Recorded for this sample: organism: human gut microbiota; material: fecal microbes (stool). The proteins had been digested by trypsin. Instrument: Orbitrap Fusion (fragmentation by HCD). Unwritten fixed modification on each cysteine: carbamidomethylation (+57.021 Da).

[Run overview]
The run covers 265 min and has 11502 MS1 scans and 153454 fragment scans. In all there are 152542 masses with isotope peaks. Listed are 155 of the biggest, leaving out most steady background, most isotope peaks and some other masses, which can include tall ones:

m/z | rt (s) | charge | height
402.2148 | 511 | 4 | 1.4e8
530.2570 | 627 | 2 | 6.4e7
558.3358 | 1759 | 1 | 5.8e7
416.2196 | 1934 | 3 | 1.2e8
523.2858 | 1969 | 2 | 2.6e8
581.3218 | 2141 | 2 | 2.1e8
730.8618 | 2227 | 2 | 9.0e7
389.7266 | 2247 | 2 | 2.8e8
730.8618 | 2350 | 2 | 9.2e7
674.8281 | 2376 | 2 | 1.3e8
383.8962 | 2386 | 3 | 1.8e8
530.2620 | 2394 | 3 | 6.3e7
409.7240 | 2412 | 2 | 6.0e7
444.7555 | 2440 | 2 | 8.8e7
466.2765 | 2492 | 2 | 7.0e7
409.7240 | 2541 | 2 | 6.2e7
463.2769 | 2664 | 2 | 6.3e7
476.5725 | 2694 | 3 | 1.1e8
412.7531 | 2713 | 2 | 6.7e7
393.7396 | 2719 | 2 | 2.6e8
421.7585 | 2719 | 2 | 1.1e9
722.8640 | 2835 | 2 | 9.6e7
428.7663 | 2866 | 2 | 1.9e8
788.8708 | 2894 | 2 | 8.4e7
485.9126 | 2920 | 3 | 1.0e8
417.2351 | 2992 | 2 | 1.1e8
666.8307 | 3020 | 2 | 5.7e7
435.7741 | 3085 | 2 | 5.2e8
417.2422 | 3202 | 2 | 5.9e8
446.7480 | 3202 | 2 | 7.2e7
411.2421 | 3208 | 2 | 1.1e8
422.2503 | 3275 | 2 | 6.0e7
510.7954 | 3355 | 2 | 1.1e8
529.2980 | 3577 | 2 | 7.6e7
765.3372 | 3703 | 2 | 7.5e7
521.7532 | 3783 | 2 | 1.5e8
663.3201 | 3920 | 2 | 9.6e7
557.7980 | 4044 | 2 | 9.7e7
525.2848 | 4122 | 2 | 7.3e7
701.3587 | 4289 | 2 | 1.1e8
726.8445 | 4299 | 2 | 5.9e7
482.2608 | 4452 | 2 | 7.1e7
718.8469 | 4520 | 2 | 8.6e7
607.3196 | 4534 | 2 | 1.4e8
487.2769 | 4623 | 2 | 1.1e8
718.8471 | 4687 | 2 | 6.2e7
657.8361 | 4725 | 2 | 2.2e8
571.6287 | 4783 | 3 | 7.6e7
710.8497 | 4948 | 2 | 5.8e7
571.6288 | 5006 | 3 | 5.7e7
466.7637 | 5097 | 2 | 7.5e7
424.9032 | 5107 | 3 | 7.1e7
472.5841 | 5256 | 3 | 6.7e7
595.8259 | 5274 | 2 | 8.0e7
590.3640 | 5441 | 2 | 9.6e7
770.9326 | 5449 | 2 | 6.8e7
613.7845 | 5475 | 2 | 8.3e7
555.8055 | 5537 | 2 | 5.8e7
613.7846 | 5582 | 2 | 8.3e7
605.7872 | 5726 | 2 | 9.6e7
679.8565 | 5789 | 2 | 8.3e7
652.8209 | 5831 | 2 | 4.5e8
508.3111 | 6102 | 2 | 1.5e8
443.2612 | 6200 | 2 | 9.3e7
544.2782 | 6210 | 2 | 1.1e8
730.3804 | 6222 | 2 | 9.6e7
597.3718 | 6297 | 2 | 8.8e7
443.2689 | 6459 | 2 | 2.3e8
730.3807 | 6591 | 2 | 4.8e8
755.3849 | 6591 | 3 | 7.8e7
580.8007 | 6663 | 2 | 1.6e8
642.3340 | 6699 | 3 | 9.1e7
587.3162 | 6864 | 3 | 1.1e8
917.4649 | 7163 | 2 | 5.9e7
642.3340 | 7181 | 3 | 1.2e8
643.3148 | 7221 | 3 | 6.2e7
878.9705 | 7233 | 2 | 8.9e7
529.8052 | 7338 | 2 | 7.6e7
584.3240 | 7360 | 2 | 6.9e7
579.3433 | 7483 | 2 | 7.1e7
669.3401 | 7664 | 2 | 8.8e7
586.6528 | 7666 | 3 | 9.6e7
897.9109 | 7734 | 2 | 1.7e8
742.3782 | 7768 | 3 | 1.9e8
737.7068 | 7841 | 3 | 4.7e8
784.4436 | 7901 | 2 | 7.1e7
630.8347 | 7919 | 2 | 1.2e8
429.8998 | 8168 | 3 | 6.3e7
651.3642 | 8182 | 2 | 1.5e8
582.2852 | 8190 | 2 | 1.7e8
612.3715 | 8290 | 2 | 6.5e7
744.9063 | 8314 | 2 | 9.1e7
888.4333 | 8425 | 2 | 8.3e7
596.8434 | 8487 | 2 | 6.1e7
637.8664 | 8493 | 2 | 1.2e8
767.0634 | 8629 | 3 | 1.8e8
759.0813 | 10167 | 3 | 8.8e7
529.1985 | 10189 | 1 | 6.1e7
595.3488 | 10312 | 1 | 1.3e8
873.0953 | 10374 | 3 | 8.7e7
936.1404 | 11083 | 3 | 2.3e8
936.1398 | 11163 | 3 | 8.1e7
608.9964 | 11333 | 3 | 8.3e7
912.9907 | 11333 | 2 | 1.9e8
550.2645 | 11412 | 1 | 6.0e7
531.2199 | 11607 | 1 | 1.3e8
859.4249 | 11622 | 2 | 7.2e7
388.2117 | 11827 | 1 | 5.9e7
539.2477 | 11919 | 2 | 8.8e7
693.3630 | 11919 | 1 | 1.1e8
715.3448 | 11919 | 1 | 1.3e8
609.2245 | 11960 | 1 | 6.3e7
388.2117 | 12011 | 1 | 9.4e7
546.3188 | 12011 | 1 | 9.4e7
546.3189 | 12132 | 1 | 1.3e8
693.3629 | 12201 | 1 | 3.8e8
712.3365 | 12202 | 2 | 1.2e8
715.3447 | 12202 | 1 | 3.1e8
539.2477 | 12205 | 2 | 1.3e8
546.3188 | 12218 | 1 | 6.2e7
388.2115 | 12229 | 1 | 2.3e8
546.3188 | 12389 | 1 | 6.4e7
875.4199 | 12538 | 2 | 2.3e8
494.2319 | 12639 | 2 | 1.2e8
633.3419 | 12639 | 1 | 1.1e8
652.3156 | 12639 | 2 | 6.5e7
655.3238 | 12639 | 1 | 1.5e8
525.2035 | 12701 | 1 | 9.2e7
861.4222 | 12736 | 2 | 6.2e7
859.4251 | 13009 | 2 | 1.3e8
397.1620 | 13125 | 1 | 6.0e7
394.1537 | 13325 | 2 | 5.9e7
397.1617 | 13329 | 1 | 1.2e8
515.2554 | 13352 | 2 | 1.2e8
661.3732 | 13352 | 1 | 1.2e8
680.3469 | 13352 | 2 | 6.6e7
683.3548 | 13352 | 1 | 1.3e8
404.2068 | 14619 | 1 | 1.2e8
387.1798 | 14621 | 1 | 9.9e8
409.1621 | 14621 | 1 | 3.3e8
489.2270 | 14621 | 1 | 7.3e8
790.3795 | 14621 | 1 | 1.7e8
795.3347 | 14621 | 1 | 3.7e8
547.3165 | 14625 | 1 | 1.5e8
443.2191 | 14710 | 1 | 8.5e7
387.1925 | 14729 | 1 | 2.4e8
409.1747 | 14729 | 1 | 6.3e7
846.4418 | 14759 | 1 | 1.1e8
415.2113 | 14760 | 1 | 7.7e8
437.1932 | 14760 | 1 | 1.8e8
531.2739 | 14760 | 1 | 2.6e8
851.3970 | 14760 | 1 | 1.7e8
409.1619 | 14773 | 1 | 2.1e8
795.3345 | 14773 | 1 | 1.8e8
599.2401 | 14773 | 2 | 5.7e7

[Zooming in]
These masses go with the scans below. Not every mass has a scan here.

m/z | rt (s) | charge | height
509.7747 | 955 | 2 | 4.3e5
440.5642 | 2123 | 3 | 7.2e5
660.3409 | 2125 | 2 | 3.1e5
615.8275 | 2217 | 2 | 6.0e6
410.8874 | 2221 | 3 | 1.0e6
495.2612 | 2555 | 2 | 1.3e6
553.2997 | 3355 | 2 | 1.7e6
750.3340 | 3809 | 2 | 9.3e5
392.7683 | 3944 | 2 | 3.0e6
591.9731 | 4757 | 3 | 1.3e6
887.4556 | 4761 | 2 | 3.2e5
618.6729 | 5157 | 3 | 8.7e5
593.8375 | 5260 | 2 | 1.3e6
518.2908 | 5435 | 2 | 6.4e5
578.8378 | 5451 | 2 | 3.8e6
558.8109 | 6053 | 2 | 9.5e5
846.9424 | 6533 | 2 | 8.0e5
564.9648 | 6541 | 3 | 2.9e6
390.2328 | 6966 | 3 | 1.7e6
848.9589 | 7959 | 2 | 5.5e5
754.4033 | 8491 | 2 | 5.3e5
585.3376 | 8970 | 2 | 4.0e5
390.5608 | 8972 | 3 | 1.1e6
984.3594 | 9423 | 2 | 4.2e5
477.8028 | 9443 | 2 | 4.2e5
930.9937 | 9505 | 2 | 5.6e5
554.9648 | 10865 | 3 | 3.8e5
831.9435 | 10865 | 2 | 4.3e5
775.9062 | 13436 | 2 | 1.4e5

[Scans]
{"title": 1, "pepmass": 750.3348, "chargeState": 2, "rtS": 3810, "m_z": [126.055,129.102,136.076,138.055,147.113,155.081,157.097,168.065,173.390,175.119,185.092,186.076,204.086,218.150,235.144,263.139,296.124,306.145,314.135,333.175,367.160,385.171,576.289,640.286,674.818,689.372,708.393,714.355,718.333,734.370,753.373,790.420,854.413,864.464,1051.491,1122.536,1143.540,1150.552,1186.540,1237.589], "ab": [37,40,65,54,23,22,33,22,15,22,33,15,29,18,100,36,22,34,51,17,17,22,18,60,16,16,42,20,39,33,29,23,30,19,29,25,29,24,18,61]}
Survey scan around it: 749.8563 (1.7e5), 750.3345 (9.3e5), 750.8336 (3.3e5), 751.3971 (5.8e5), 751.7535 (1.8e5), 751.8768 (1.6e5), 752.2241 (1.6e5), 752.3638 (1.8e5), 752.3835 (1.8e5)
Peak labels: 175.119 -> y1 +R | 640.286 -> y5 | 753.373 -> y6 +L | 854.413 -> y7 +T | 1186.540 -> y10 +ANM[+15.9949] | 185.092 -> b2 +SP | 314.135 -> b3 +E | 385.171 -> b4 +A | 576.289 -> y5-CH4SO | 689.372 -> y6-CH4SO | 790.420 -> y7-CH4SO | 1051.491 -> y9-CH4SO | 1122.536 -> y10-CH4SO | 296.124 -> b3-H2O | 367.160 -> b4-H2O | 157.097 -> a2 | 718.333 -> prec-CH4SO 2+
Leading candidate: SPEANM[+15.9949]TLGNFM[+15.9949]R (confidence 99%)

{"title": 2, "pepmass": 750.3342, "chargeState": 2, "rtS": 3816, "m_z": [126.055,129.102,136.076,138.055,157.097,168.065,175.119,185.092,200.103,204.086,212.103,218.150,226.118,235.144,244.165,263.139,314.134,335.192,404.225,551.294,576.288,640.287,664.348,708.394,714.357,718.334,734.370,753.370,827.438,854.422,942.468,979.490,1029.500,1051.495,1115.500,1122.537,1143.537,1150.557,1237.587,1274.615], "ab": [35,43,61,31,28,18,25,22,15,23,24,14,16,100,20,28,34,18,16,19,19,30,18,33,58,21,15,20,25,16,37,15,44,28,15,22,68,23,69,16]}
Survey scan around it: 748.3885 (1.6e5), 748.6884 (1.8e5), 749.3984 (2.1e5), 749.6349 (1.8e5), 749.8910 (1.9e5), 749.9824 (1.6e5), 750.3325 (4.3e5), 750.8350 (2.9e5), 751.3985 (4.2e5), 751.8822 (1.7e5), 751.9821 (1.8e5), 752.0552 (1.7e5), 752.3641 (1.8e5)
Same precursor as scan 1 and at about the same time. The peaks in common include that scan's b2, b3, y1, y5, y6 and y7.
Peak labels: 175.119 -> y1 +R | 640.287 -> y5 | 753.370 -> y6 +L | 854.422 -> y7 +T | 1115.500 -> y9 +NM[+15.9949] | 185.092 -> b2 +SP | 314.134 -> b3 +E | 576.288 -> y5-CH4SO | 1051.495 -> y9-CH4SO | 1122.537 -> y10-CH4SO | 157.097 -> a2 | 718.334 -> prec-CH4SO 2+
Leading candidate: SPEANM[+15.9949]TLGNFM[+15.9949]R (confidence 99%)

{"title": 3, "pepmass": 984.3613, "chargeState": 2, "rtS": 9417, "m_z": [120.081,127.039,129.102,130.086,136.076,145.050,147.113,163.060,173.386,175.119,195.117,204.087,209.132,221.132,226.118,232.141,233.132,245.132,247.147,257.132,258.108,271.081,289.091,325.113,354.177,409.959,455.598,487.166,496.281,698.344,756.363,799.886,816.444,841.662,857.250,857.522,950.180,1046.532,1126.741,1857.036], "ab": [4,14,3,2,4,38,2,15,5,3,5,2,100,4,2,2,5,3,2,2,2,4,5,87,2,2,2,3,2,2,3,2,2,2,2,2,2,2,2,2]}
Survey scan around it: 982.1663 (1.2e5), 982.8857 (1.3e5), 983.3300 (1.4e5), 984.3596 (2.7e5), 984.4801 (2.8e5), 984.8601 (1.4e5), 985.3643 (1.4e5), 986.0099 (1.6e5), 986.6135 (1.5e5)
Peak labels: nothing assigned
Leading candidate: not identified

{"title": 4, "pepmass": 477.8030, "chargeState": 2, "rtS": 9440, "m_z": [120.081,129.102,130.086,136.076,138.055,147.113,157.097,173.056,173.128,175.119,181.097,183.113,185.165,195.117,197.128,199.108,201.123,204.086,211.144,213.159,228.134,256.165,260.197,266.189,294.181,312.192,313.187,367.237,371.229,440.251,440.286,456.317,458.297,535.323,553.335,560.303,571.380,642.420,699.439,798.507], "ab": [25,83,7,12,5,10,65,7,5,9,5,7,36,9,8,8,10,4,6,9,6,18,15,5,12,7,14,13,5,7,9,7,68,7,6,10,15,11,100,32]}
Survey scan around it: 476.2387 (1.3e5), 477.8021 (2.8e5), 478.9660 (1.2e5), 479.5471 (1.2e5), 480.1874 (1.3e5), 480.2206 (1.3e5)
Peak labels: 147.113 -> y1 +K | 260.197 -> y2 +I | 458.297 -> y4 +PT | 571.380 -> y5 +L | 642.420 -> y6 +A | 699.439 -> y7 +G | 798.507 -> y8 +V | 157.097 -> b1 +[+43.0058]-L | 256.165 -> b2 +V | 313.187 -> b3 +G | 130.086 -> y1-NH3 | 440.286 -> y4-H2O | 129.102 -> a1 | 181.097 -> PT-H2O internal | 199.108 -> PT internal | 211.144 -> LP internal | 228.134 -> VGA internal | 294.181 -> LPT-H2O internal | 312.192 -> LPT internal
Leading candidate: [+43.0058]-LVGALPTIK (confidence 90%)

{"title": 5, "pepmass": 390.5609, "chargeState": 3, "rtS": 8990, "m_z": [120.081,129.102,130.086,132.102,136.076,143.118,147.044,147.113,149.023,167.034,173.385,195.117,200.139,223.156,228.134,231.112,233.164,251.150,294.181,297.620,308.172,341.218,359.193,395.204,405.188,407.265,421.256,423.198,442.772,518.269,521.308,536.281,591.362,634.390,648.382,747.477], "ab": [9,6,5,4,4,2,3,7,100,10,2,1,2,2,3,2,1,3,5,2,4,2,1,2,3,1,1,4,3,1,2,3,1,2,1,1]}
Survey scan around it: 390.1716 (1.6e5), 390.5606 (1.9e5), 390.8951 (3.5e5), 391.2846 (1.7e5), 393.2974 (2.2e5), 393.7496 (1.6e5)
Peak labels: 147.113 -> y1 +K | 294.181 -> y2 +F | 407.265 -> y3 +L | 521.308 -> y4 +N | 634.390 -> y5 +I | 747.477 -> y6 +I | 442.772 -> y7 2+ +H | 423.198 -> b4 | 536.281 -> b5 +I | 129.102 -> y1-H2O | 130.086 -> y1-NH3 | 405.188 -> b4-H2O | 518.269 -> b5-H2O | 395.204 -> a4 | 308.172 -> GIH internal | 341.218 -> IIN internal | 421.256 -> GIHI internal | 120.081 -> immonium F
Leading candidate: N[+0.9840]GIHIINLFK (confidence 98%)

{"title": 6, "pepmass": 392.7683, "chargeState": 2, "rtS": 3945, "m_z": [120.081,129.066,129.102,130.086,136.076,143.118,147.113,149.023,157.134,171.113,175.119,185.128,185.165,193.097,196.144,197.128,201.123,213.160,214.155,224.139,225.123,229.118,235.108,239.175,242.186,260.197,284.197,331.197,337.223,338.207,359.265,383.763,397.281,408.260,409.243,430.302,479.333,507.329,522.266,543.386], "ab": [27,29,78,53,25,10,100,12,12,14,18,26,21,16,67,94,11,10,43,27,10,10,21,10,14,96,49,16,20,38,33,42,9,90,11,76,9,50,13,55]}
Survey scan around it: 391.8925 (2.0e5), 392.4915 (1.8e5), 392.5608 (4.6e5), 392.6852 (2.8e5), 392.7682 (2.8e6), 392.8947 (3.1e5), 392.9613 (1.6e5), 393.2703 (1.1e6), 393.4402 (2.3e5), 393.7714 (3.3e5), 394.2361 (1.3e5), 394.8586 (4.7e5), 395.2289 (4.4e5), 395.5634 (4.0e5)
Peak labels: 147.113 -> y1 +K | 260.197 -> y2 +L | 359.265 -> y3 +V | 430.302 -> y4 +A | 543.386 -> y5 +L | 129.102 -> y1-H2O | 130.086 -> y1-NH3 | 242.186 -> y2-H2O | 224.139 -> b2-H2O | 225.123 -> b2-NH3 | 337.223 -> b3-H2O | 338.207 -> b3-NH3 | 408.260 -> b4-H2O | 409.243 -> b4-NH3 | 507.329 -> b5-H2O | 214.155 -> a2 | 383.763 -> prec-H2O 2+ | 143.118 -> AV-CO internal | 157.134 -> LA-CO internal | 171.113 -> AV internal | 185.128 -> LA internal | 185.165 -> VL-CO internal | 213.160 -> VL internal | 284.197 -> LAV internal | 397.281 -> ILAV internal
Leading candidate: QILAVLK (confidence 99%)

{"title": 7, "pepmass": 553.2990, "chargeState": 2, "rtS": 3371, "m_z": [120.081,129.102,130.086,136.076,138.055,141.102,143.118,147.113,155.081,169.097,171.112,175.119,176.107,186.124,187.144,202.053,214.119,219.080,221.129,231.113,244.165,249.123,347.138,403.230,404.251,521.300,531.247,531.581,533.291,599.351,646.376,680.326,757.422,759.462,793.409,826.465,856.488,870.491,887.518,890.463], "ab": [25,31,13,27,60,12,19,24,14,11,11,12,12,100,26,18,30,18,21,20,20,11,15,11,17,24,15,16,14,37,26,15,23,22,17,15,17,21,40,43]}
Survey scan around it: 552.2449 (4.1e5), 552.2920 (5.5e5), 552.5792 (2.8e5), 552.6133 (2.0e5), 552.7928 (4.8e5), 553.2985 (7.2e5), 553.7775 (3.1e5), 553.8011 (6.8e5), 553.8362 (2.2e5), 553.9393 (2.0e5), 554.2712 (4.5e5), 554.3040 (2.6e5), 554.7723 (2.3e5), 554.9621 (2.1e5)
Peak labels: 147.113 -> y1 +K | 404.251 -> y4 +SGL | 533.291 -> y5 +E | 646.376 -> y6 +L | 759.462 -> y7 +L | 887.518 -> y8 +Q | 219.080 -> b2 +AM[+15.9949] | 347.138 -> b3 +Q | 129.102 -> y1-H2O | 130.086 -> y1-NH3 | 870.491 -> y8-NH3 | 155.081 -> b2-CH4SO | 521.300 -> prec-CH4SO 2+
Leading candidate: AM[+15.9949]QLLESGLK (confidence 95%)

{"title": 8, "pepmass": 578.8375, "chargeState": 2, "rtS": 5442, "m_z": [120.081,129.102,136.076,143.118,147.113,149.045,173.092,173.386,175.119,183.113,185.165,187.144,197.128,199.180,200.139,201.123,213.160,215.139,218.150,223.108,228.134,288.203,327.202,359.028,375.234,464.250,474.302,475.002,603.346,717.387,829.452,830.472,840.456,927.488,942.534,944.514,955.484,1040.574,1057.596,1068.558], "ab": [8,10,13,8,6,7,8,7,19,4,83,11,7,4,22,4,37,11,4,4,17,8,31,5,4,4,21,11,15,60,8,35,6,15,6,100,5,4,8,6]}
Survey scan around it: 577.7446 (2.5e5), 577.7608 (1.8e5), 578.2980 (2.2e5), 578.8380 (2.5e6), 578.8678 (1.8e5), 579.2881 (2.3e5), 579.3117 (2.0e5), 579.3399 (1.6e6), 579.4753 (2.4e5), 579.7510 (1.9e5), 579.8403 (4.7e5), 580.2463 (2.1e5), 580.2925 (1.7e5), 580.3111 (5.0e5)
Peak labels: 175.119 -> y1 +R | 288.203 -> y2 +I | 474.302 -> y4 +SV | 603.346 -> y5 +E | 717.387 -> y6 +N | 830.472 -> y7 +L | 944.514 -> y8 +N | 1057.596 -> y9 +L | 213.160 -> b2 +VL | 327.202 -> b3 +N | 927.488 -> y8-NH3 | 464.250 -> y8-NH3 2+ | 1040.574 -> y9-NH3 | 185.165 -> a2 | 200.139 -> LN-CO internal | 228.134 -> LN internal
Leading candidate: VLNLNESVIR (confidence 99%)

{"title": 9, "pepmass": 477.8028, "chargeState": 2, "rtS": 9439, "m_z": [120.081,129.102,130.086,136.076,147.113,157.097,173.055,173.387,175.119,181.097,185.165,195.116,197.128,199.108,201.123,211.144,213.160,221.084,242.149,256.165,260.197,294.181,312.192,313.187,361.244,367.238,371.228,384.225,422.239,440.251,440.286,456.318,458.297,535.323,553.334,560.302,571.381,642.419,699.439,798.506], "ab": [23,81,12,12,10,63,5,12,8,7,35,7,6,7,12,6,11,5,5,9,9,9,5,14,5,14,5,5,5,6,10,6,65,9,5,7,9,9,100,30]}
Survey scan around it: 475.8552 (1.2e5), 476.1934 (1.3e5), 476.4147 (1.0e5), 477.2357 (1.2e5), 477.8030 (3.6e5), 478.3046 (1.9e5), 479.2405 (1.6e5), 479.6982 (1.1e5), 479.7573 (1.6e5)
The same precursor as scan 4 and at about the same time. Recurring here: that scan's b3, y1, y2, y4, y5, y6, y7 and y8.
Peak labels: 147.113 -> y1 +K | 260.197 -> y2 +I | 361.244 -> y3 +T | 458.297 -> y4 +P | 571.381 -> y5 +L | 642.419 -> y6 +A | 699.439 -> y7 +G | 798.506 -> y8 +V | 157.097 -> b1 +[+43.0058]-L | 256.165 -> b2 +V | 313.187 -> b3 +G | 384.225 -> b4 +A | 130.086 -> y1-NH3 | 440.286 -> y4-H2O | 129.102 -> a1 | 181.097 -> PT-H2O internal | 199.108 -> PT internal | 211.144 -> LP internal | 242.149 -> GAL internal | 294.181 -> LPT-H2O internal | 312.192 -> LPT internal
Leading candidate: [+43.0058]-LVGALPTIK (confidence 90%)

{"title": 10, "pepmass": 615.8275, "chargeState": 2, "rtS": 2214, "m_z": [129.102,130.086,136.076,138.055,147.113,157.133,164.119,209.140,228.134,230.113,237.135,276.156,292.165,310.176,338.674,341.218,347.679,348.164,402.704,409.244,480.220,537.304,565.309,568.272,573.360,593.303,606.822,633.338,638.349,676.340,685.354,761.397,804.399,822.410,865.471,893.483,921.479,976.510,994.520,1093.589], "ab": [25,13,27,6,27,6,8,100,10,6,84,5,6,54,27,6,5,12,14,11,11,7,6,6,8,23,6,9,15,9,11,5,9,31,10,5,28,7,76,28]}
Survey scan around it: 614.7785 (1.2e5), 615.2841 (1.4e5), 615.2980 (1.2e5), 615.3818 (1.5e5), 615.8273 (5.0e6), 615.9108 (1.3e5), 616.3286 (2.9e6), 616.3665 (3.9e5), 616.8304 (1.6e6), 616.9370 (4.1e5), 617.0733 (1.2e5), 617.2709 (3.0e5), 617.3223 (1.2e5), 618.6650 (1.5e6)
Peak labels: 147.113 -> y1 +K | 276.156 -> y2 +E | 994.520 -> y8 | 1093.589 -> y9 +V | 237.135 -> b2 +HV | 480.220 -> b4 +NE | 129.102 -> y1-H2O | 130.086 -> y1-NH3 | 976.510 -> y8-H2O | 209.140 -> a2 | 606.822 -> prec-H2O 2+
Leading candidate: HVNEFKSIEK (confidence 98%)

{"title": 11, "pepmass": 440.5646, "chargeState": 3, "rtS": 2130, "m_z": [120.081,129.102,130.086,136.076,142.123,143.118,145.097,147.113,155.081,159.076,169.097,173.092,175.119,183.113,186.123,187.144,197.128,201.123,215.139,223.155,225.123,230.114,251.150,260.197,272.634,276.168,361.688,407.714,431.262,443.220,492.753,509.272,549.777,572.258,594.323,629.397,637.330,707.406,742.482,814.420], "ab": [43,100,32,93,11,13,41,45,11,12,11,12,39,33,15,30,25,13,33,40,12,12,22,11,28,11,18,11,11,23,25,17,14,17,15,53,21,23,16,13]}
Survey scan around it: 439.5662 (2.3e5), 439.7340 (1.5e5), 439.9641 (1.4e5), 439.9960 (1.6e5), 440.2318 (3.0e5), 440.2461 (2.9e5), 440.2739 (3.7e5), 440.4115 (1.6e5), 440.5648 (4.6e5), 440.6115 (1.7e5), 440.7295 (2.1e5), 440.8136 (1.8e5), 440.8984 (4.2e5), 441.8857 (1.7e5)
Peak labels: 147.113 -> y1 +K | 260.197 -> y2 +L | 431.262 -> y4 +GN | 594.323 -> y5 +Y | 215.139 -> b2 +LT | 129.102 -> y1-H2O | 130.086 -> y1-NH3 | 814.420 -> y7-CH4SO | 197.128 -> b2-H2O | 187.144 -> a2 | 230.114 -> TGA internal | 136.076 -> immonium Y
Leading candidate: LTGAVM[+15.9949]HYGNLK (confidence 90%)

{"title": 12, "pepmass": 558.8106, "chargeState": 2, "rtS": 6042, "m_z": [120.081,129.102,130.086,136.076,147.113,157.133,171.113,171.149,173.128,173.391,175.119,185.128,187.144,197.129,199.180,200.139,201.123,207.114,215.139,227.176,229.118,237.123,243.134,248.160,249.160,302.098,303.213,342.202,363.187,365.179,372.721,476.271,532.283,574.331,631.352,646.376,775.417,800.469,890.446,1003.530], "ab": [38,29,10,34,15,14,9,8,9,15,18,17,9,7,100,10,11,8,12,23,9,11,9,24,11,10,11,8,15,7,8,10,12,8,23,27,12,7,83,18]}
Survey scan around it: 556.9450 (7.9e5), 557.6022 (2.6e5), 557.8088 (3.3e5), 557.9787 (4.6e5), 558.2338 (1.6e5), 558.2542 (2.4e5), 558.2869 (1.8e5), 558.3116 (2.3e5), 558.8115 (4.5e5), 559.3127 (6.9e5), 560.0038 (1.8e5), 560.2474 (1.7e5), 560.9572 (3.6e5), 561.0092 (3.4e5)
Peak labels: 147.113 -> y1 +K | 248.160 -> y2 +T | 363.187 -> y3 +D | 476.271 -> y4 +L | 646.376 -> y6 +GL | 775.417 -> y7 +E | 890.446 -> y8 +D | 1003.530 -> y9 +L | 227.176 -> b2 +LL | 342.202 -> b3 +D | 129.102 -> y1-H2O | 130.086 -> y1-NH3 | 199.180 -> a2 | 171.113 -> GL internal | 201.123 -> LD-CO internal | 229.118 -> LD internal | 302.098 -> DEG internal
Leading candidate: LLDEGLLDTK (confidence 99%)

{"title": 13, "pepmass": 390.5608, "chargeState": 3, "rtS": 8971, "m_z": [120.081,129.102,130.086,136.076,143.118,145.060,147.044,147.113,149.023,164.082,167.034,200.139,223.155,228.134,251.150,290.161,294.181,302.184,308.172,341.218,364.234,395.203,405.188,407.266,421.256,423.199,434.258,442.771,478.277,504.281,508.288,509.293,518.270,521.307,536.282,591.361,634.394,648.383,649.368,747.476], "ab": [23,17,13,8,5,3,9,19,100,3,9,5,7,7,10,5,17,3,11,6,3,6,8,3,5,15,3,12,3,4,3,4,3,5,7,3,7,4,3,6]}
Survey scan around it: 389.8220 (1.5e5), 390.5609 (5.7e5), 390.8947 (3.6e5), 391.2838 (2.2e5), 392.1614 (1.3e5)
The same precursor as scan 5 and at about the same time. Shared peaks include scan 5's b5, y1, y2, y3, y4, y5, y6 and y7 2+.
Peak labels: 147.113 -> y1 +K | 294.181 -> y2 +F | 407.266 -> y3 +L | 521.307 -> y4 +N | 634.394 -> y5 +I | 747.476 -> y6 +I | 442.771 -> y7 2+ +H | 423.199 -> b4 | 536.282 -> b5 +I | 649.368 -> b6 +I | 129.102 -> y1-H2O | 130.086 -> y1-NH3 | 504.281 -> y4-NH3 | 434.258 -> y7-NH3 2+ | 405.188 -> b4-H2O | 518.270 -> b5-H2O | 145.060 -> a2 | 395.203 -> a4 | 508.288 -> a5 | 308.172 -> GIH internal | 341.218 -> IIN internal | 364.234 -> IHI internal | 421.256 -> GIHI internal | 478.277 -> HIIN internal | 120.081 -> immonium F
Leading candidate: N[+0.9840]GIHIINLFK (confidence 98%)

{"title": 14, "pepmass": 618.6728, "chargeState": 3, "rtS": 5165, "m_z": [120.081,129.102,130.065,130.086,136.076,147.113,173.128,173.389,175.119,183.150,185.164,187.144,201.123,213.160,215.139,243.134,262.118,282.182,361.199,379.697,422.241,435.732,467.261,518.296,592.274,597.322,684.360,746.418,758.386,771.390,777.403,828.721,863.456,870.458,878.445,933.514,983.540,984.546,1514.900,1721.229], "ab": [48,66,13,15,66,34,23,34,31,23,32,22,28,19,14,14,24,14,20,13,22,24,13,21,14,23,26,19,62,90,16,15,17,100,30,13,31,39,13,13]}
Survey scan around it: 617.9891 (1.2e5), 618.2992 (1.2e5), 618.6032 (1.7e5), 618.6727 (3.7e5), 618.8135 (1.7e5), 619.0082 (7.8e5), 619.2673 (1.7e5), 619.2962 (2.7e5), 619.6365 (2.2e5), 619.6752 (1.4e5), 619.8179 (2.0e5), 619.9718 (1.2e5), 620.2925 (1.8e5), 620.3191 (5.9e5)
Peak labels: 175.119 -> y1 +R | 361.199 -> y2 +W | 597.322 -> y4 +HV | 684.360 -> y5 +S | 771.390 -> y6 +S | 870.458 -> y7 +V | 435.732 -> y7 2+ | 983.540 -> y8 +L | 863.456 -> y15 2+ | 758.386 -> b7 | 379.697 -> b7 2+ | 984.546 -> b9 +LL | 185.164 -> LV-CO internal | 213.160 -> LV internal | 282.182 -> PIA internal
Leading candidate: KPIASM[+15.9949]NLLVSSHVWR (confidence 99%)

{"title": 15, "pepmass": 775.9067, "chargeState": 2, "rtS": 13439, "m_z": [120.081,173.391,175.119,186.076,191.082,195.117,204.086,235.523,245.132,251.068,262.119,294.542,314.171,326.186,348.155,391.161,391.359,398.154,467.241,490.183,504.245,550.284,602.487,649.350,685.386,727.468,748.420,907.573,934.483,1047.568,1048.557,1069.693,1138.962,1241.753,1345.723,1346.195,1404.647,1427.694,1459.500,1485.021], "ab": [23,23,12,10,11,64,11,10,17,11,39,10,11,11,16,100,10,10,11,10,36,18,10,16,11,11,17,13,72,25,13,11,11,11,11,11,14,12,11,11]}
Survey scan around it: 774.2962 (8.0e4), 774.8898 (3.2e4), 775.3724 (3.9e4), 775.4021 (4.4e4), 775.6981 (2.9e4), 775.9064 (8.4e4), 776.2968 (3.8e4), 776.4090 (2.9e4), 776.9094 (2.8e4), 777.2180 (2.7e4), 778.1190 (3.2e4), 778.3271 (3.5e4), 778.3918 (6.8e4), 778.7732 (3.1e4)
Peak labels: 550.284 -> y5 | 649.350 -> y6 +V | 748.420 -> y7 +V | 934.483 -> y9 +GE | 1047.568 -> y10 +L | 191.082 -> b1 +[+43.0058]-F | 262.119 -> b2 +A | 391.161 -> b3 +E | 504.245 -> b4 +L | 314.171 -> AEL internal | 120.081 -> immonium F
Leading candidate: [+43.0058]-FAELLGEVVTNSTK (confidence 90%)

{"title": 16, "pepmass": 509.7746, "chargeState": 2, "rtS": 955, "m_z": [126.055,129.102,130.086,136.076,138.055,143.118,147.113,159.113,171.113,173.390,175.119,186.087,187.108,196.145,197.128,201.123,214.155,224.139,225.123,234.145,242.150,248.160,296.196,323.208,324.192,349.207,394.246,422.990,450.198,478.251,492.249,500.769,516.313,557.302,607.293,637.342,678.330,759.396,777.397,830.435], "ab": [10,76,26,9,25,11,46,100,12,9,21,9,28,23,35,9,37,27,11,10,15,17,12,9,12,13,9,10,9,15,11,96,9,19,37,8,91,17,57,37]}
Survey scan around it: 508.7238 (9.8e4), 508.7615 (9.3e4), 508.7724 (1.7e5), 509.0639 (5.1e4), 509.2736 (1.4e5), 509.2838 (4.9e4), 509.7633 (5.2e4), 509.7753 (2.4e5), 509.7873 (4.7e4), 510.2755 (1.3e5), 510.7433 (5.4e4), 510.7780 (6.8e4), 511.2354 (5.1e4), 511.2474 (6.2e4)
Peak labels: 147.113 -> y1 +K | 248.160 -> y2 +T | 349.207 -> y3 +T | 478.251 -> y4 +E | 607.293 -> y5 +E | 678.330 -> y6 +A | 777.397 -> y7 +V | 242.150 -> b2 +QL | 129.102 -> y1-H2O | 130.086 -> y1-NH3 | 224.139 -> b2-H2O | 225.123 -> b2-NH3 | 323.208 -> b3-H2O | 324.192 -> b3-NH3 | 394.246 -> b4-H2O | 214.155 -> a2 | 500.769 -> prec-H2O 2+ | 143.118 -> VA-CO internal | 171.113 -> VA internal
Leading candidate: QLVAEETTK (confidence 99%)

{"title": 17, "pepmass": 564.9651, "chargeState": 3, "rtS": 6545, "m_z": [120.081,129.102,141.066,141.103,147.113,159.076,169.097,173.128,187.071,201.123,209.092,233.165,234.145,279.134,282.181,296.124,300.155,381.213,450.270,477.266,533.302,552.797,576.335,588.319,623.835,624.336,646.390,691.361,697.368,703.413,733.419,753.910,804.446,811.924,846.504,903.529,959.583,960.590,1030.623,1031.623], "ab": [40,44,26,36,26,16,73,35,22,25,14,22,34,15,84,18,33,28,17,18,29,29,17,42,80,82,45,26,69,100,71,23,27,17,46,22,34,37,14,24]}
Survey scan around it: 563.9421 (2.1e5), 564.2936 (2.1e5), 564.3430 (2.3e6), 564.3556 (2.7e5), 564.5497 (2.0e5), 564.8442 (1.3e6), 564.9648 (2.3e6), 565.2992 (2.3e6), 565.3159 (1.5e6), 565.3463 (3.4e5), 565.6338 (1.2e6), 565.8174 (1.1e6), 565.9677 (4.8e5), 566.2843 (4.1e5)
Peak labels: 147.113 -> y1 +K | 234.145 -> y2 +S | 477.266 -> y5 +SGV | 576.335 -> y6 +V | 691.361 -> y7 +D | 552.797 -> y11 2+ | 588.319 -> y12 2+ +A | 623.835 -> y13 2+ +A | 697.368 -> y14 2+ +F | 753.910 -> y15 2+ +I | 187.071 -> b2 +AD | 300.155 -> b3 +I | 129.102 -> y1-H2O | 159.076 -> a2 | 120.081 -> immonium F | 624.336 -> y13 2+ isotope
Leading candidate: ADIFAAGEKVDVSGVSK (confidence 99%)
Likely co-fragmented peptide: EPSLGPVFGVK, 2+, precursor 565.32. Ions: 450.270 -> y4 | 646.390 -> y6 | 703.413 -> y7 | 903.529 -> y9

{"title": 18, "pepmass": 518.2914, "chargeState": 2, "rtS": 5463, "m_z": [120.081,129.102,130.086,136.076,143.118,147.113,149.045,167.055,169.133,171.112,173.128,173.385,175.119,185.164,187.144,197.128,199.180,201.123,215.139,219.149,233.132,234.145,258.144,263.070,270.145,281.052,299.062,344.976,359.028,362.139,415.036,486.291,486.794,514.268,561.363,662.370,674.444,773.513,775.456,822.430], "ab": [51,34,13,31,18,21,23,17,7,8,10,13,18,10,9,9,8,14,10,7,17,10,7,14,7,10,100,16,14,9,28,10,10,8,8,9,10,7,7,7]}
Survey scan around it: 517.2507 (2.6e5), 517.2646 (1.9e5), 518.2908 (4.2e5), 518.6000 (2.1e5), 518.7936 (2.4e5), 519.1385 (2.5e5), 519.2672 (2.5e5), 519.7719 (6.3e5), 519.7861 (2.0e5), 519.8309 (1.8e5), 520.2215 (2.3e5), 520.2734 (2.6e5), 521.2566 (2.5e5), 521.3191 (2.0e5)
Peak labels: 147.113 -> y1 +K | 234.145 -> y2 +S | 561.363 -> y5 +TLI | 674.444 -> y6 +I | 773.513 -> y7 +V | 263.070 -> b2 +M[+15.9949]D | 362.139 -> b3 +V | 129.102 -> y1-H2O | 130.086 -> y1-NH3 | 486.291 -> prec-CH4SO 2+ | 486.794 -> prec-CH4SO 2+ isotope
Leading candidate: M[+15.9949]DVITLISK (confidence 90%)

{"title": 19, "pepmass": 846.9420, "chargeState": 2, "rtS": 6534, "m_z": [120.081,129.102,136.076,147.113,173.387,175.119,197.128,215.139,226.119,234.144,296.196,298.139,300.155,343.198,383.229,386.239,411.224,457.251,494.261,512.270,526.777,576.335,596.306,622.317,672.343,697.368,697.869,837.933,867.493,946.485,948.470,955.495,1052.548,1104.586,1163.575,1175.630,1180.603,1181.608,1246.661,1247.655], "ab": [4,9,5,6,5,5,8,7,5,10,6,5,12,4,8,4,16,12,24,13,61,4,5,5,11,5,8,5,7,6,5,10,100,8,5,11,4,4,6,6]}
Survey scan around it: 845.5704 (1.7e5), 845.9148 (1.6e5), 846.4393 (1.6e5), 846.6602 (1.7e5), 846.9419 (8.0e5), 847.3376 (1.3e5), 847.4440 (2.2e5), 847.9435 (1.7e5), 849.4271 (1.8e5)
The same neutral mass as scan 17, at another charge and at about the same time. The peaks in common include that scan's b3, y1, y2, y6 and y14 2+.
Peak labels: 147.113 -> y1 +K | 234.144 -> y2 +S | 576.335 -> y6 | 1104.586 -> y11 | 1175.630 -> y12 +A | 1246.661 -> y13 +A | 697.368 -> y14 2+ +F | 300.155 -> b3 +ADI | 129.102 -> y1-H2O | 837.933 -> prec-H2O 2+ | 120.081 -> immonium F | 697.869 -> y14 2+ isotope | 1247.655 -> y13 isotope
Leading candidate: ADIFAAGEKVDVSGVSK (confidence 90%)

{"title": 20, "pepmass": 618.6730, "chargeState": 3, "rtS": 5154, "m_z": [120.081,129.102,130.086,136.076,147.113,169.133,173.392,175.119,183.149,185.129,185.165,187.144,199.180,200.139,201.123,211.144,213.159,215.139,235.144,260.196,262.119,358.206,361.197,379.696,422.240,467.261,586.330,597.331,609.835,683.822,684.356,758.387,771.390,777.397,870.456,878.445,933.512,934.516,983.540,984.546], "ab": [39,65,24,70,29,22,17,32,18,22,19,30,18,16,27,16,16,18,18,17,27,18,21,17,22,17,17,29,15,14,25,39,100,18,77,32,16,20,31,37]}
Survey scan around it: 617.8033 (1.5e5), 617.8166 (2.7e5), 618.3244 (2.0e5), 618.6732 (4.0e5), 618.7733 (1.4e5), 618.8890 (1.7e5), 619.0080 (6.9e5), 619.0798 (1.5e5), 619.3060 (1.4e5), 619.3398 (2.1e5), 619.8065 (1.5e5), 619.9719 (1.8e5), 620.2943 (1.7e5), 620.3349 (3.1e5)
Same precursor as scan 14 and at about the same time. Shared peaks include that scan's b9, y1, y2, y4, y5, y6, y7 and y8.
Peak labels: 175.119 -> y1 +R | 361.197 -> y2 +W | 597.331 -> y4 +HV | 684.356 -> y5 +S | 771.390 -> y6 +S | 870.456 -> y7 +V | 983.540 -> y8 +L | 758.387 -> b7 | 379.696 -> b7 2+ | 984.546 -> b9 +LL
Leading candidate: KPIASM[+15.9949]NLLVSSHVWR (confidence 99%)

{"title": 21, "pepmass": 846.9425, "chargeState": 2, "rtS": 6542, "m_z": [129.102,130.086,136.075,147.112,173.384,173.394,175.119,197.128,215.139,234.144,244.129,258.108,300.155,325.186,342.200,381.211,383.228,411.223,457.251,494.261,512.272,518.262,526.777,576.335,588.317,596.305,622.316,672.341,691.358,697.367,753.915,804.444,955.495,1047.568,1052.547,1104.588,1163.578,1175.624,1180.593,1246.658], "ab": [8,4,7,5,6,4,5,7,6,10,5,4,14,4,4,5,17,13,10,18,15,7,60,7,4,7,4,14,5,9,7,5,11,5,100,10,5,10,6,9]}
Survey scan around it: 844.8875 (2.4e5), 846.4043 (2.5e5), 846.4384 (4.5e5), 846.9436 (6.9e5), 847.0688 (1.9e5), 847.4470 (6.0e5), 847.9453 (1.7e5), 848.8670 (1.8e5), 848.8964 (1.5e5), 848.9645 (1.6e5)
Same precursor as scan 19 and at about the same time. The peaks in common include scan 19's b3, y1, y2, y6, y11, y12, y13 and y14 2+.
Peak labels: 147.112 -> y1 +K | 234.144 -> y2 +S | 576.335 -> y6 | 691.358 -> y7 +D | 1047.568 -> y10 +EKV | 1104.588 -> y11 +G | 1175.624 -> y12 +A | 588.317 -> y12 2+ | 1246.658 -> y13 +A | 697.367 -> y14 2+ +F | 753.915 -> y15 2+ +I | 300.155 -> b3 +ADI | 518.262 -> b5 +FA | 129.102 -> y1-H2O | 130.086 -> y1-NH3 | 244.129 -> VSG internal | 258.108 -> AGE internal
Leading candidate: ADIFAAGEKVDVSGVSK (confidence 99%)

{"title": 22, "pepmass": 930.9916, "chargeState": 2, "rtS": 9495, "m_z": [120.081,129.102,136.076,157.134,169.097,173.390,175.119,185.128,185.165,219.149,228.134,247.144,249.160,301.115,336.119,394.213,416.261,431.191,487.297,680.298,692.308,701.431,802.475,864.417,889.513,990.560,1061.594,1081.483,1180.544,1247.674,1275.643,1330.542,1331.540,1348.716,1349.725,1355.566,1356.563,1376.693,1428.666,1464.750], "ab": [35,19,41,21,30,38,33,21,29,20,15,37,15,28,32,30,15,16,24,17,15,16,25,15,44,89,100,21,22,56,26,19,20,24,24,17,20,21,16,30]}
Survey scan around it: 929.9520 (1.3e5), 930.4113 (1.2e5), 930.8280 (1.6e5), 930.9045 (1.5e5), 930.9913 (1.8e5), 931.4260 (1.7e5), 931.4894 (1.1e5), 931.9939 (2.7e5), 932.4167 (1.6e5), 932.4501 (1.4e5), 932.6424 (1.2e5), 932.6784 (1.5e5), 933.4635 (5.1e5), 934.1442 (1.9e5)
Peak labels: 175.119 -> y1 +R | 416.261 -> y4 +GAL | 487.297 -> y5 +A | 701.431 -> y7 +TL | 802.475 -> y8 +T | 889.513 -> y9 +S | 990.560 -> y10 +T | 1061.594 -> y11 +A | 1247.674 -> y12 +W | 1348.716 -> y13 +T | 185.165 -> a2 | 157.134 -> LA-CO internal | 185.128 -> LA internal | 228.134 -> LGG internal | 301.115 -> GGAD internal | 1349.725 -> y13 isotope
Leading candidate: VLGGADTWATSTTLAGALR (confidence 99%)

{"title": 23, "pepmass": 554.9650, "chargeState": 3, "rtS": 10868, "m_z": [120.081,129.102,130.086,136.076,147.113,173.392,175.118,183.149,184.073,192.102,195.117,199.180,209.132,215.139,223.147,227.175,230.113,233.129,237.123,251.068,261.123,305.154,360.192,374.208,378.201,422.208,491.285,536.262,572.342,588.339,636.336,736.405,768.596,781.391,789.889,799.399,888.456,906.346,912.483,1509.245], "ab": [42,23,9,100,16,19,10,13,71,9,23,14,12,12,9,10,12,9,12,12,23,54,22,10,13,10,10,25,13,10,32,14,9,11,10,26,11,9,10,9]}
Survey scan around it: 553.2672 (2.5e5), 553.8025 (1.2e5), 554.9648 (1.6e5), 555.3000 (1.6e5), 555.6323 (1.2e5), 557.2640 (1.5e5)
Peak labels: 147.113 -> y1 +K | 422.208 -> y3 +M[+15.9949]Q | 636.336 -> y5 +TL | 799.399 -> y6 +Y | 912.483 -> y7 +L | 378.201 -> b3 +YTL | 491.285 -> b4 +L | 588.339 -> b5 +P | 129.102 -> y1-H2O | 130.086 -> y1-NH3 | 572.342 -> y5-CH4SO | 781.391 -> y6-H2O | 360.192 -> b3-H2O | 237.123 -> a2 | 374.208 -> LPY internal | 136.076 -> immonium Y
Leading candidate: YTLLPYLYTLM[+15.9949]QK (confidence 99%)

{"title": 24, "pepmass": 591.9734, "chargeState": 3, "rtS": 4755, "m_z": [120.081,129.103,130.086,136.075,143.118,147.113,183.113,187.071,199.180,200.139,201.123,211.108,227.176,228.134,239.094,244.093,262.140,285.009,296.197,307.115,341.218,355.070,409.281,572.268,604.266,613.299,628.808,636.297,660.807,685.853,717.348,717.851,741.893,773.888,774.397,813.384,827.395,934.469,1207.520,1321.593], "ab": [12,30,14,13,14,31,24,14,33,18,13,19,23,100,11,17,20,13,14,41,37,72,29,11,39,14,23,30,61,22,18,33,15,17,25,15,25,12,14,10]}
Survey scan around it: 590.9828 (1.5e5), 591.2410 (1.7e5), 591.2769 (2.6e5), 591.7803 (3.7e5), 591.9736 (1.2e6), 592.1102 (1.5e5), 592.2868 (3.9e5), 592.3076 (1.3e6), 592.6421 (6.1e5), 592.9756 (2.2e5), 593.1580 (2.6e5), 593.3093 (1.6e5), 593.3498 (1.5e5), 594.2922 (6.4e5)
Peak labels: 147.113 -> y1 +K | 262.140 -> y2 +D | 1207.520 -> y11 | 604.266 -> y11 2+ | 660.807 -> y12 2+ +I | 717.348 -> y13 2+ +I | 773.888 -> y14 2+ +L | 228.134 -> b2 +LN | 341.218 -> b3 +L | 129.103 -> y1-H2O | 130.086 -> y1-NH3 | 572.268 -> y11-CH4SO 2+ | 628.808 -> y12-CH4SO 2+ | 741.893 -> y14-CH4SO 2+ | 211.108 -> b2-NH3 | 200.139 -> a2 | 774.397 -> y14 2+ isotope
Leading candidate: LNLIITSDHGM[+15.9949]TTVDK (confidence 90%)

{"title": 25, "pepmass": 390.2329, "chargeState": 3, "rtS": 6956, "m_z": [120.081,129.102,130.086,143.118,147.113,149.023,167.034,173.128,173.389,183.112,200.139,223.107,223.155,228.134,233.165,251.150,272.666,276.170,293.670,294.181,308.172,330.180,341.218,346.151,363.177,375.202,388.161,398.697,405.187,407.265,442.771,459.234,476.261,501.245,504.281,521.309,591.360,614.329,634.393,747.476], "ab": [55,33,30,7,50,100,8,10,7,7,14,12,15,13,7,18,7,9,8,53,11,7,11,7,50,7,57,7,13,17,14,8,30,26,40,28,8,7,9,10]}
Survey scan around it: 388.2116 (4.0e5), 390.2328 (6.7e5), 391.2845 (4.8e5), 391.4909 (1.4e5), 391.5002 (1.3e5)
Compared with scan 13, this peptide measures about 0.98 Da lighter. Shared peaks include that scan's y1, y2, y3, y4, y5, y6 and y7 2+.
Peak labels: 147.113 -> y1 +K | 294.181 -> y2 +F | 407.265 -> y3 +L | 521.309 -> y4 +N | 634.393 -> y5 +I | 747.476 -> y6 +I | 442.771 -> y7 2+ +H | 129.102 -> y1-H2O | 130.086 -> y1-NH3 | 276.170 -> y2-H2O | 504.281 -> y4-NH3 | 405.187 -> b4-NH3 | 308.172 -> GIH internal | 341.218 -> IIN internal | 375.202 -> NLF internal | 120.081 -> immonium F
Leading candidate: NGIHIINLFK (confidence 99%)

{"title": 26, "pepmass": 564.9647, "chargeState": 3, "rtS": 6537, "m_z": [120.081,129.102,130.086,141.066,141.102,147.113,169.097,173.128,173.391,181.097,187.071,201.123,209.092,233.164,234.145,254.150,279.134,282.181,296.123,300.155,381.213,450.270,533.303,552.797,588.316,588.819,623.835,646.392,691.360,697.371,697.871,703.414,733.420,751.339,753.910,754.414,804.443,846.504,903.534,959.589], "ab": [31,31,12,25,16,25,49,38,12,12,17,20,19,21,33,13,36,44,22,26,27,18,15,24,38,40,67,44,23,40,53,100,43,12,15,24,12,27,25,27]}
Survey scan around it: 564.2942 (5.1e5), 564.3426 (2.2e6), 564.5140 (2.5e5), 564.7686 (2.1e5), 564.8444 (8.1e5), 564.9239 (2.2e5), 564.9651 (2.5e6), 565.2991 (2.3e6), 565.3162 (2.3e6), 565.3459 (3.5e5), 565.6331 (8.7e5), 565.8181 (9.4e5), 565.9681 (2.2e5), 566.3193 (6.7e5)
Same precursor as scan 17 and at about the same time. Shared peaks include that scan's y1, y2, y7, y11 2+, y12 2+, y13 2+, y14 2+ and y15 2+.
Peak labels: 147.113 -> y1 +K | 234.145 -> y2 +S | 691.360 -> y7 | 552.797 -> y11 2+ | 588.316 -> y12 2+ +A | 623.835 -> y13 2+ +A | 697.371 -> y14 2+ +F | 753.910 -> y15 2+ +I | 187.071 -> b2 +AD | 300.155 -> b3 +I | 129.102 -> y1-H2O | 130.086 -> y1-NH3 | 120.081 -> immonium F | 588.819 -> y12 2+ isotope | 697.871 -> y14 2+ isotope | 754.414 -> y15 2+ isotope
Leading candidate: ADIFAAGEKVDVSGVSK (confidence 99%)
Likely co-fragmented peptide: EPSLGPVFGVK, 2+, precursor 565.32. Ions: 450.270 -> y4 | 646.392 -> y6 | 703.414 -> y7 | 903.534 -> y9

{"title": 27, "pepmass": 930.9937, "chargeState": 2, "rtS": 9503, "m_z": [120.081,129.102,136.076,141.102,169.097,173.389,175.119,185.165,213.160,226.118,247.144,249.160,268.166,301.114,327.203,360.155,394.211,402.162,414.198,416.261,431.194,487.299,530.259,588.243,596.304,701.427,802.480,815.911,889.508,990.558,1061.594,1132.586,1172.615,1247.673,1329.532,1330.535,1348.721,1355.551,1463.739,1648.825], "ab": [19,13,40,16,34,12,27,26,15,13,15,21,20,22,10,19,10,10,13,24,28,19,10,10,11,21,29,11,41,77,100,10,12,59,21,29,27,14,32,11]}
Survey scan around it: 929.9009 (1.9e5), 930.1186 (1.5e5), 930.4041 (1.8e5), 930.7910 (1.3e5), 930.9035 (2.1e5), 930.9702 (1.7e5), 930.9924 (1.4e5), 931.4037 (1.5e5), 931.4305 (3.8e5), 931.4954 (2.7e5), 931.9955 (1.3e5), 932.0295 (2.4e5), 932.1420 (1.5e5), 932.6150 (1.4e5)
The same precursor as scan 22 and at about the same time. Recurring here: scan 22's y5, y7, y8, y9, y10, y11, y12 and y13.
Peak labels: 175.119 -> y1 +R | 416.261 -> y4 +GAL | 487.299 -> y5 +A | 701.427 -> y7 +TL | 802.480 -> y8 +T | 889.508 -> y9 +S | 990.558 -> y10 +T | 1061.594 -> y11 +A | 1247.673 -> y12 +W | 1348.721 -> y13 +T | 1463.739 -> y14 +D | 1648.825 -> y17 +GGA | 213.160 -> b2 +VL | 327.203 -> b4 +GG | 815.911 -> y17-H2O 2+ | 596.304 -> b7-H2O | 185.165 -> a2 | 301.114 -> GGAD internal
Leading candidate: VLGGADTWATSTTLAGALR (confidence 99%)

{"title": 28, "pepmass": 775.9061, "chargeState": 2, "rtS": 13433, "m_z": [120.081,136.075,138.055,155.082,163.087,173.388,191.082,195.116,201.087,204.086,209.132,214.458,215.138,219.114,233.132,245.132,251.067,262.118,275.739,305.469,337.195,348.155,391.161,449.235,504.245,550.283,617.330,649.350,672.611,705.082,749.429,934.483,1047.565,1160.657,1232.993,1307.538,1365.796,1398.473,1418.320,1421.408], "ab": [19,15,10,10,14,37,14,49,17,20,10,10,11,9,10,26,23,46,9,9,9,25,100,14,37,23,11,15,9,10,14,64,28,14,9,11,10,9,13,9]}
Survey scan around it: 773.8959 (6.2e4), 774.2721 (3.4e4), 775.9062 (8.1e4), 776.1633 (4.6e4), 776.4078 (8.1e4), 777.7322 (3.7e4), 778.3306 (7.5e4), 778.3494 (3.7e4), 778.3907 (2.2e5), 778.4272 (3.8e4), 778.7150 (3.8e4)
Same precursor as scan 15 and at about the same time. Shared peaks include scan 15's b1, b2, b3, b4, y5, y6, y9 and y10.
Peak labels: 449.235 -> y4 | 550.283 -> y5 +T | 649.350 -> y6 +V | 934.483 -> y9 +GEV | 1047.565 -> y10 +L | 1160.657 -> y11 +L | 191.082 -> b1 +[+43.0058]-F | 262.118 -> b2 +A | 391.161 -> b3 +E | 504.245 -> b4 +L | 617.330 -> b5 +L | 163.087 -> a1 | 201.087 -> AE internal | 120.081 -> immonium F
Leading candidate: [+43.0058]-FAELLGEVVTNSTK (confidence 90%)

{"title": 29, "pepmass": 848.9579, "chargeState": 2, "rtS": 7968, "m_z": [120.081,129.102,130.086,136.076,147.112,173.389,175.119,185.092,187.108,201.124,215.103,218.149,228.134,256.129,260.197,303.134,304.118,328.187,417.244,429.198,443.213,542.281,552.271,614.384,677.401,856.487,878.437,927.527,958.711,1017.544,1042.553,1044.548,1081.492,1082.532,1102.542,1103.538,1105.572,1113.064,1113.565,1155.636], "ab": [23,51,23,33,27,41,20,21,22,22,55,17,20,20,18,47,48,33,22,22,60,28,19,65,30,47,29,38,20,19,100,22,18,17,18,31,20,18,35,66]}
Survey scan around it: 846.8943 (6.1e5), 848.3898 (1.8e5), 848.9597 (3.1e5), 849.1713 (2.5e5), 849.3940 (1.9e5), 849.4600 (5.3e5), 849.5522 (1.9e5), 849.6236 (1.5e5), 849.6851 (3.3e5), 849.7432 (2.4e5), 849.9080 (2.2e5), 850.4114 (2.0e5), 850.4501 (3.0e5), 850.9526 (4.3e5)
Peak labels: 147.112 -> y1 +K | 260.197 -> y2 +I | 614.384 -> y6 | 856.487 -> y9 +GGQ | 927.527 -> y10 +A | 1042.553 -> y11 +D | 1155.636 -> y12 +I | 215.103 -> b2 +VD | 328.187 -> b3 +I | 443.213 -> b4 +D | 542.281 -> b5 +V | 129.102 -> y1-H2O | 130.086 -> y1-NH3 | 187.108 -> a2 | 256.129 -> PAS internal
Leading candidate: VDIDVIDAGGQPASVIK (confidence 99%)

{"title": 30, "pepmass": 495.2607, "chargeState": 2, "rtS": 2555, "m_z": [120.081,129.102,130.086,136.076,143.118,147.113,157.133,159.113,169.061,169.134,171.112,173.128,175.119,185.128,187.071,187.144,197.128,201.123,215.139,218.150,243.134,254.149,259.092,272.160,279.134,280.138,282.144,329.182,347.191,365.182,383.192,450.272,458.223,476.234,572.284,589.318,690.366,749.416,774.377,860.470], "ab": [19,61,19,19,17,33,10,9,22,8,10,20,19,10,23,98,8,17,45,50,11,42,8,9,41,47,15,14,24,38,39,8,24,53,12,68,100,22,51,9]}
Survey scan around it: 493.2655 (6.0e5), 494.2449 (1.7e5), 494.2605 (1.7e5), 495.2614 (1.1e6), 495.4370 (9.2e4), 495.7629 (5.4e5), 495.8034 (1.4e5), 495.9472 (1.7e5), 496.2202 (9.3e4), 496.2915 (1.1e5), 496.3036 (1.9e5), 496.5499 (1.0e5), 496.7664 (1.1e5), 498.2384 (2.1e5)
Peak labels: 147.113 -> y1 +K | 218.150 -> y2 +A | 347.191 -> y3 +E | 476.234 -> y4 +E | 589.318 -> y5 +L | 690.366 -> y6 +T | 860.470 -> y8 +GI | 187.071 -> b2 +EG | 129.102 -> y1-H2O | 130.086 -> y1-NH3 | 201.123 -> y2-NH3 | 329.182 -> y3-H2O | 458.223 -> y4-H2O | 169.061 -> b2-H2O | 282.144 -> b3-H2O | 383.192 -> b4-H2O | 272.160 -> a3 | 143.118 -> GI-CO internal | 171.112 -> GI internal | 187.144 -> IT-CO internal | 197.128 -> IT-H2O internal | 215.139 -> IT internal | 243.134 -> LE internal | 259.092 -> EE internal
Leading candidate: EGITLEEAK (confidence 99%)

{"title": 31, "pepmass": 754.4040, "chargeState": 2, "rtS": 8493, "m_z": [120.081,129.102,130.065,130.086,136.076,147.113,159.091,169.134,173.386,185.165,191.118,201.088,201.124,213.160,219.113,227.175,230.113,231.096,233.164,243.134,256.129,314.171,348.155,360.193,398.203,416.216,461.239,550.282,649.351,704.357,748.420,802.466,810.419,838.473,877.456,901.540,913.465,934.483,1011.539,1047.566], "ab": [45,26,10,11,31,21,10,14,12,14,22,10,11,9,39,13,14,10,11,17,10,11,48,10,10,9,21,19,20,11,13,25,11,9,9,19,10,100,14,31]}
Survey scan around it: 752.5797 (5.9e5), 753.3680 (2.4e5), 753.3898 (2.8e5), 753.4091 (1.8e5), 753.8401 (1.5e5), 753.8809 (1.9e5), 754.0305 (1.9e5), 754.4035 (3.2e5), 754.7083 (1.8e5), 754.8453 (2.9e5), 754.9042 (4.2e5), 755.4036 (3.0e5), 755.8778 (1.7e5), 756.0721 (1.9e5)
Against scan 28, the neutral mass is about 43.00 Da lighter. Shared peaks include scan 28's y5, y6, y9 and y10. Shifted by that mass: scan 28's b2 to 219.113, b3 to 348.155, b4 to 461.239.
Peak labels: 147.113 -> y1 +K | 550.282 -> y5 | 649.351 -> y6 +V | 748.420 -> y7 +V | 877.456 -> y8 +E | 934.483 -> y9 +G | 1047.566 -> y10 +L | 219.113 -> b2 +FA | 348.155 -> b3 +E | 461.239 -> b4 +L | 129.102 -> y1-H2O | 130.086 -> y1-NH3 | 191.118 -> a2 | 201.088 -> AE internal | 201.124 -> VT internal | 227.175 -> LL internal | 243.134 -> EL internal | 314.171 -> AEL internal | 120.081 -> immonium F
Leading candidate: FAELLGEVVTNSTK (confidence 99%)

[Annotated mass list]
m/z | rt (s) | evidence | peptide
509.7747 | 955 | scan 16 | QLVAEETTK
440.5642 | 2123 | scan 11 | LTGAVM[+15.9949]HYGNLK
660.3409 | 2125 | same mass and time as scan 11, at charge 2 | LTGAVM[+15.9949]HYGNLK
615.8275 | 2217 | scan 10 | HVNEFKSIEK
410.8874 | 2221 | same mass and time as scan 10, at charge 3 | HVNEFKSIEK
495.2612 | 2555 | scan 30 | EGITLEEAK
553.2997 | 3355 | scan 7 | AM[+15.9949]QLLESGLK
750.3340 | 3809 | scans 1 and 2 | SPEANM[+15.9949]TLGNFM[+15.9949]R
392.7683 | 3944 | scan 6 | QILAVLK
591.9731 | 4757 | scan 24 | LNLIITSDHGM[+15.9949]TTVDK
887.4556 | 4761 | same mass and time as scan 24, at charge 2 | LNLIITSDHGM[+15.9949]TTVDK
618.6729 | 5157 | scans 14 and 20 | KPIASM[+15.9949]NLLVSSHVWR
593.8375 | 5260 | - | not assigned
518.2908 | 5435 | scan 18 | M[+15.9949]DVITLISK
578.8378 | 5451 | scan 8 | VLNLNESVIR
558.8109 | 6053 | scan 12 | LLDEGLLDTK
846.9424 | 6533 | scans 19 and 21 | ADIFAAGEKVDVSGVSK
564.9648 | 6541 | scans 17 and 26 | ADIFAAGEKVDVSGVSK
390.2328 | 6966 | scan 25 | NGIHIINLFK
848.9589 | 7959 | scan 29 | VDIDVIDAGGQPASVIK
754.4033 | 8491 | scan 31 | FAELLGEVVTNSTK
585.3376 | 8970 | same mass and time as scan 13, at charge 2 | N[+0.9840]GIHIINLFK
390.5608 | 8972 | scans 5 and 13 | N[+0.9840]GIHIINLFK
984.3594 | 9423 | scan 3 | not assigned
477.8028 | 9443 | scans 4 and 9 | [+43.0058]-LVGALPTIK
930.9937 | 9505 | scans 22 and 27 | VLGGADTWATSTTLAGALR
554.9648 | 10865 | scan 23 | YTLLPYLYTLM[+15.9949]QK
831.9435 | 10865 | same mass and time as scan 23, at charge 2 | YTLLPYLYTLM[+15.9949]QK
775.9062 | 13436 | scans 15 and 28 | [+43.0058]-FAELLGEVVTNSTK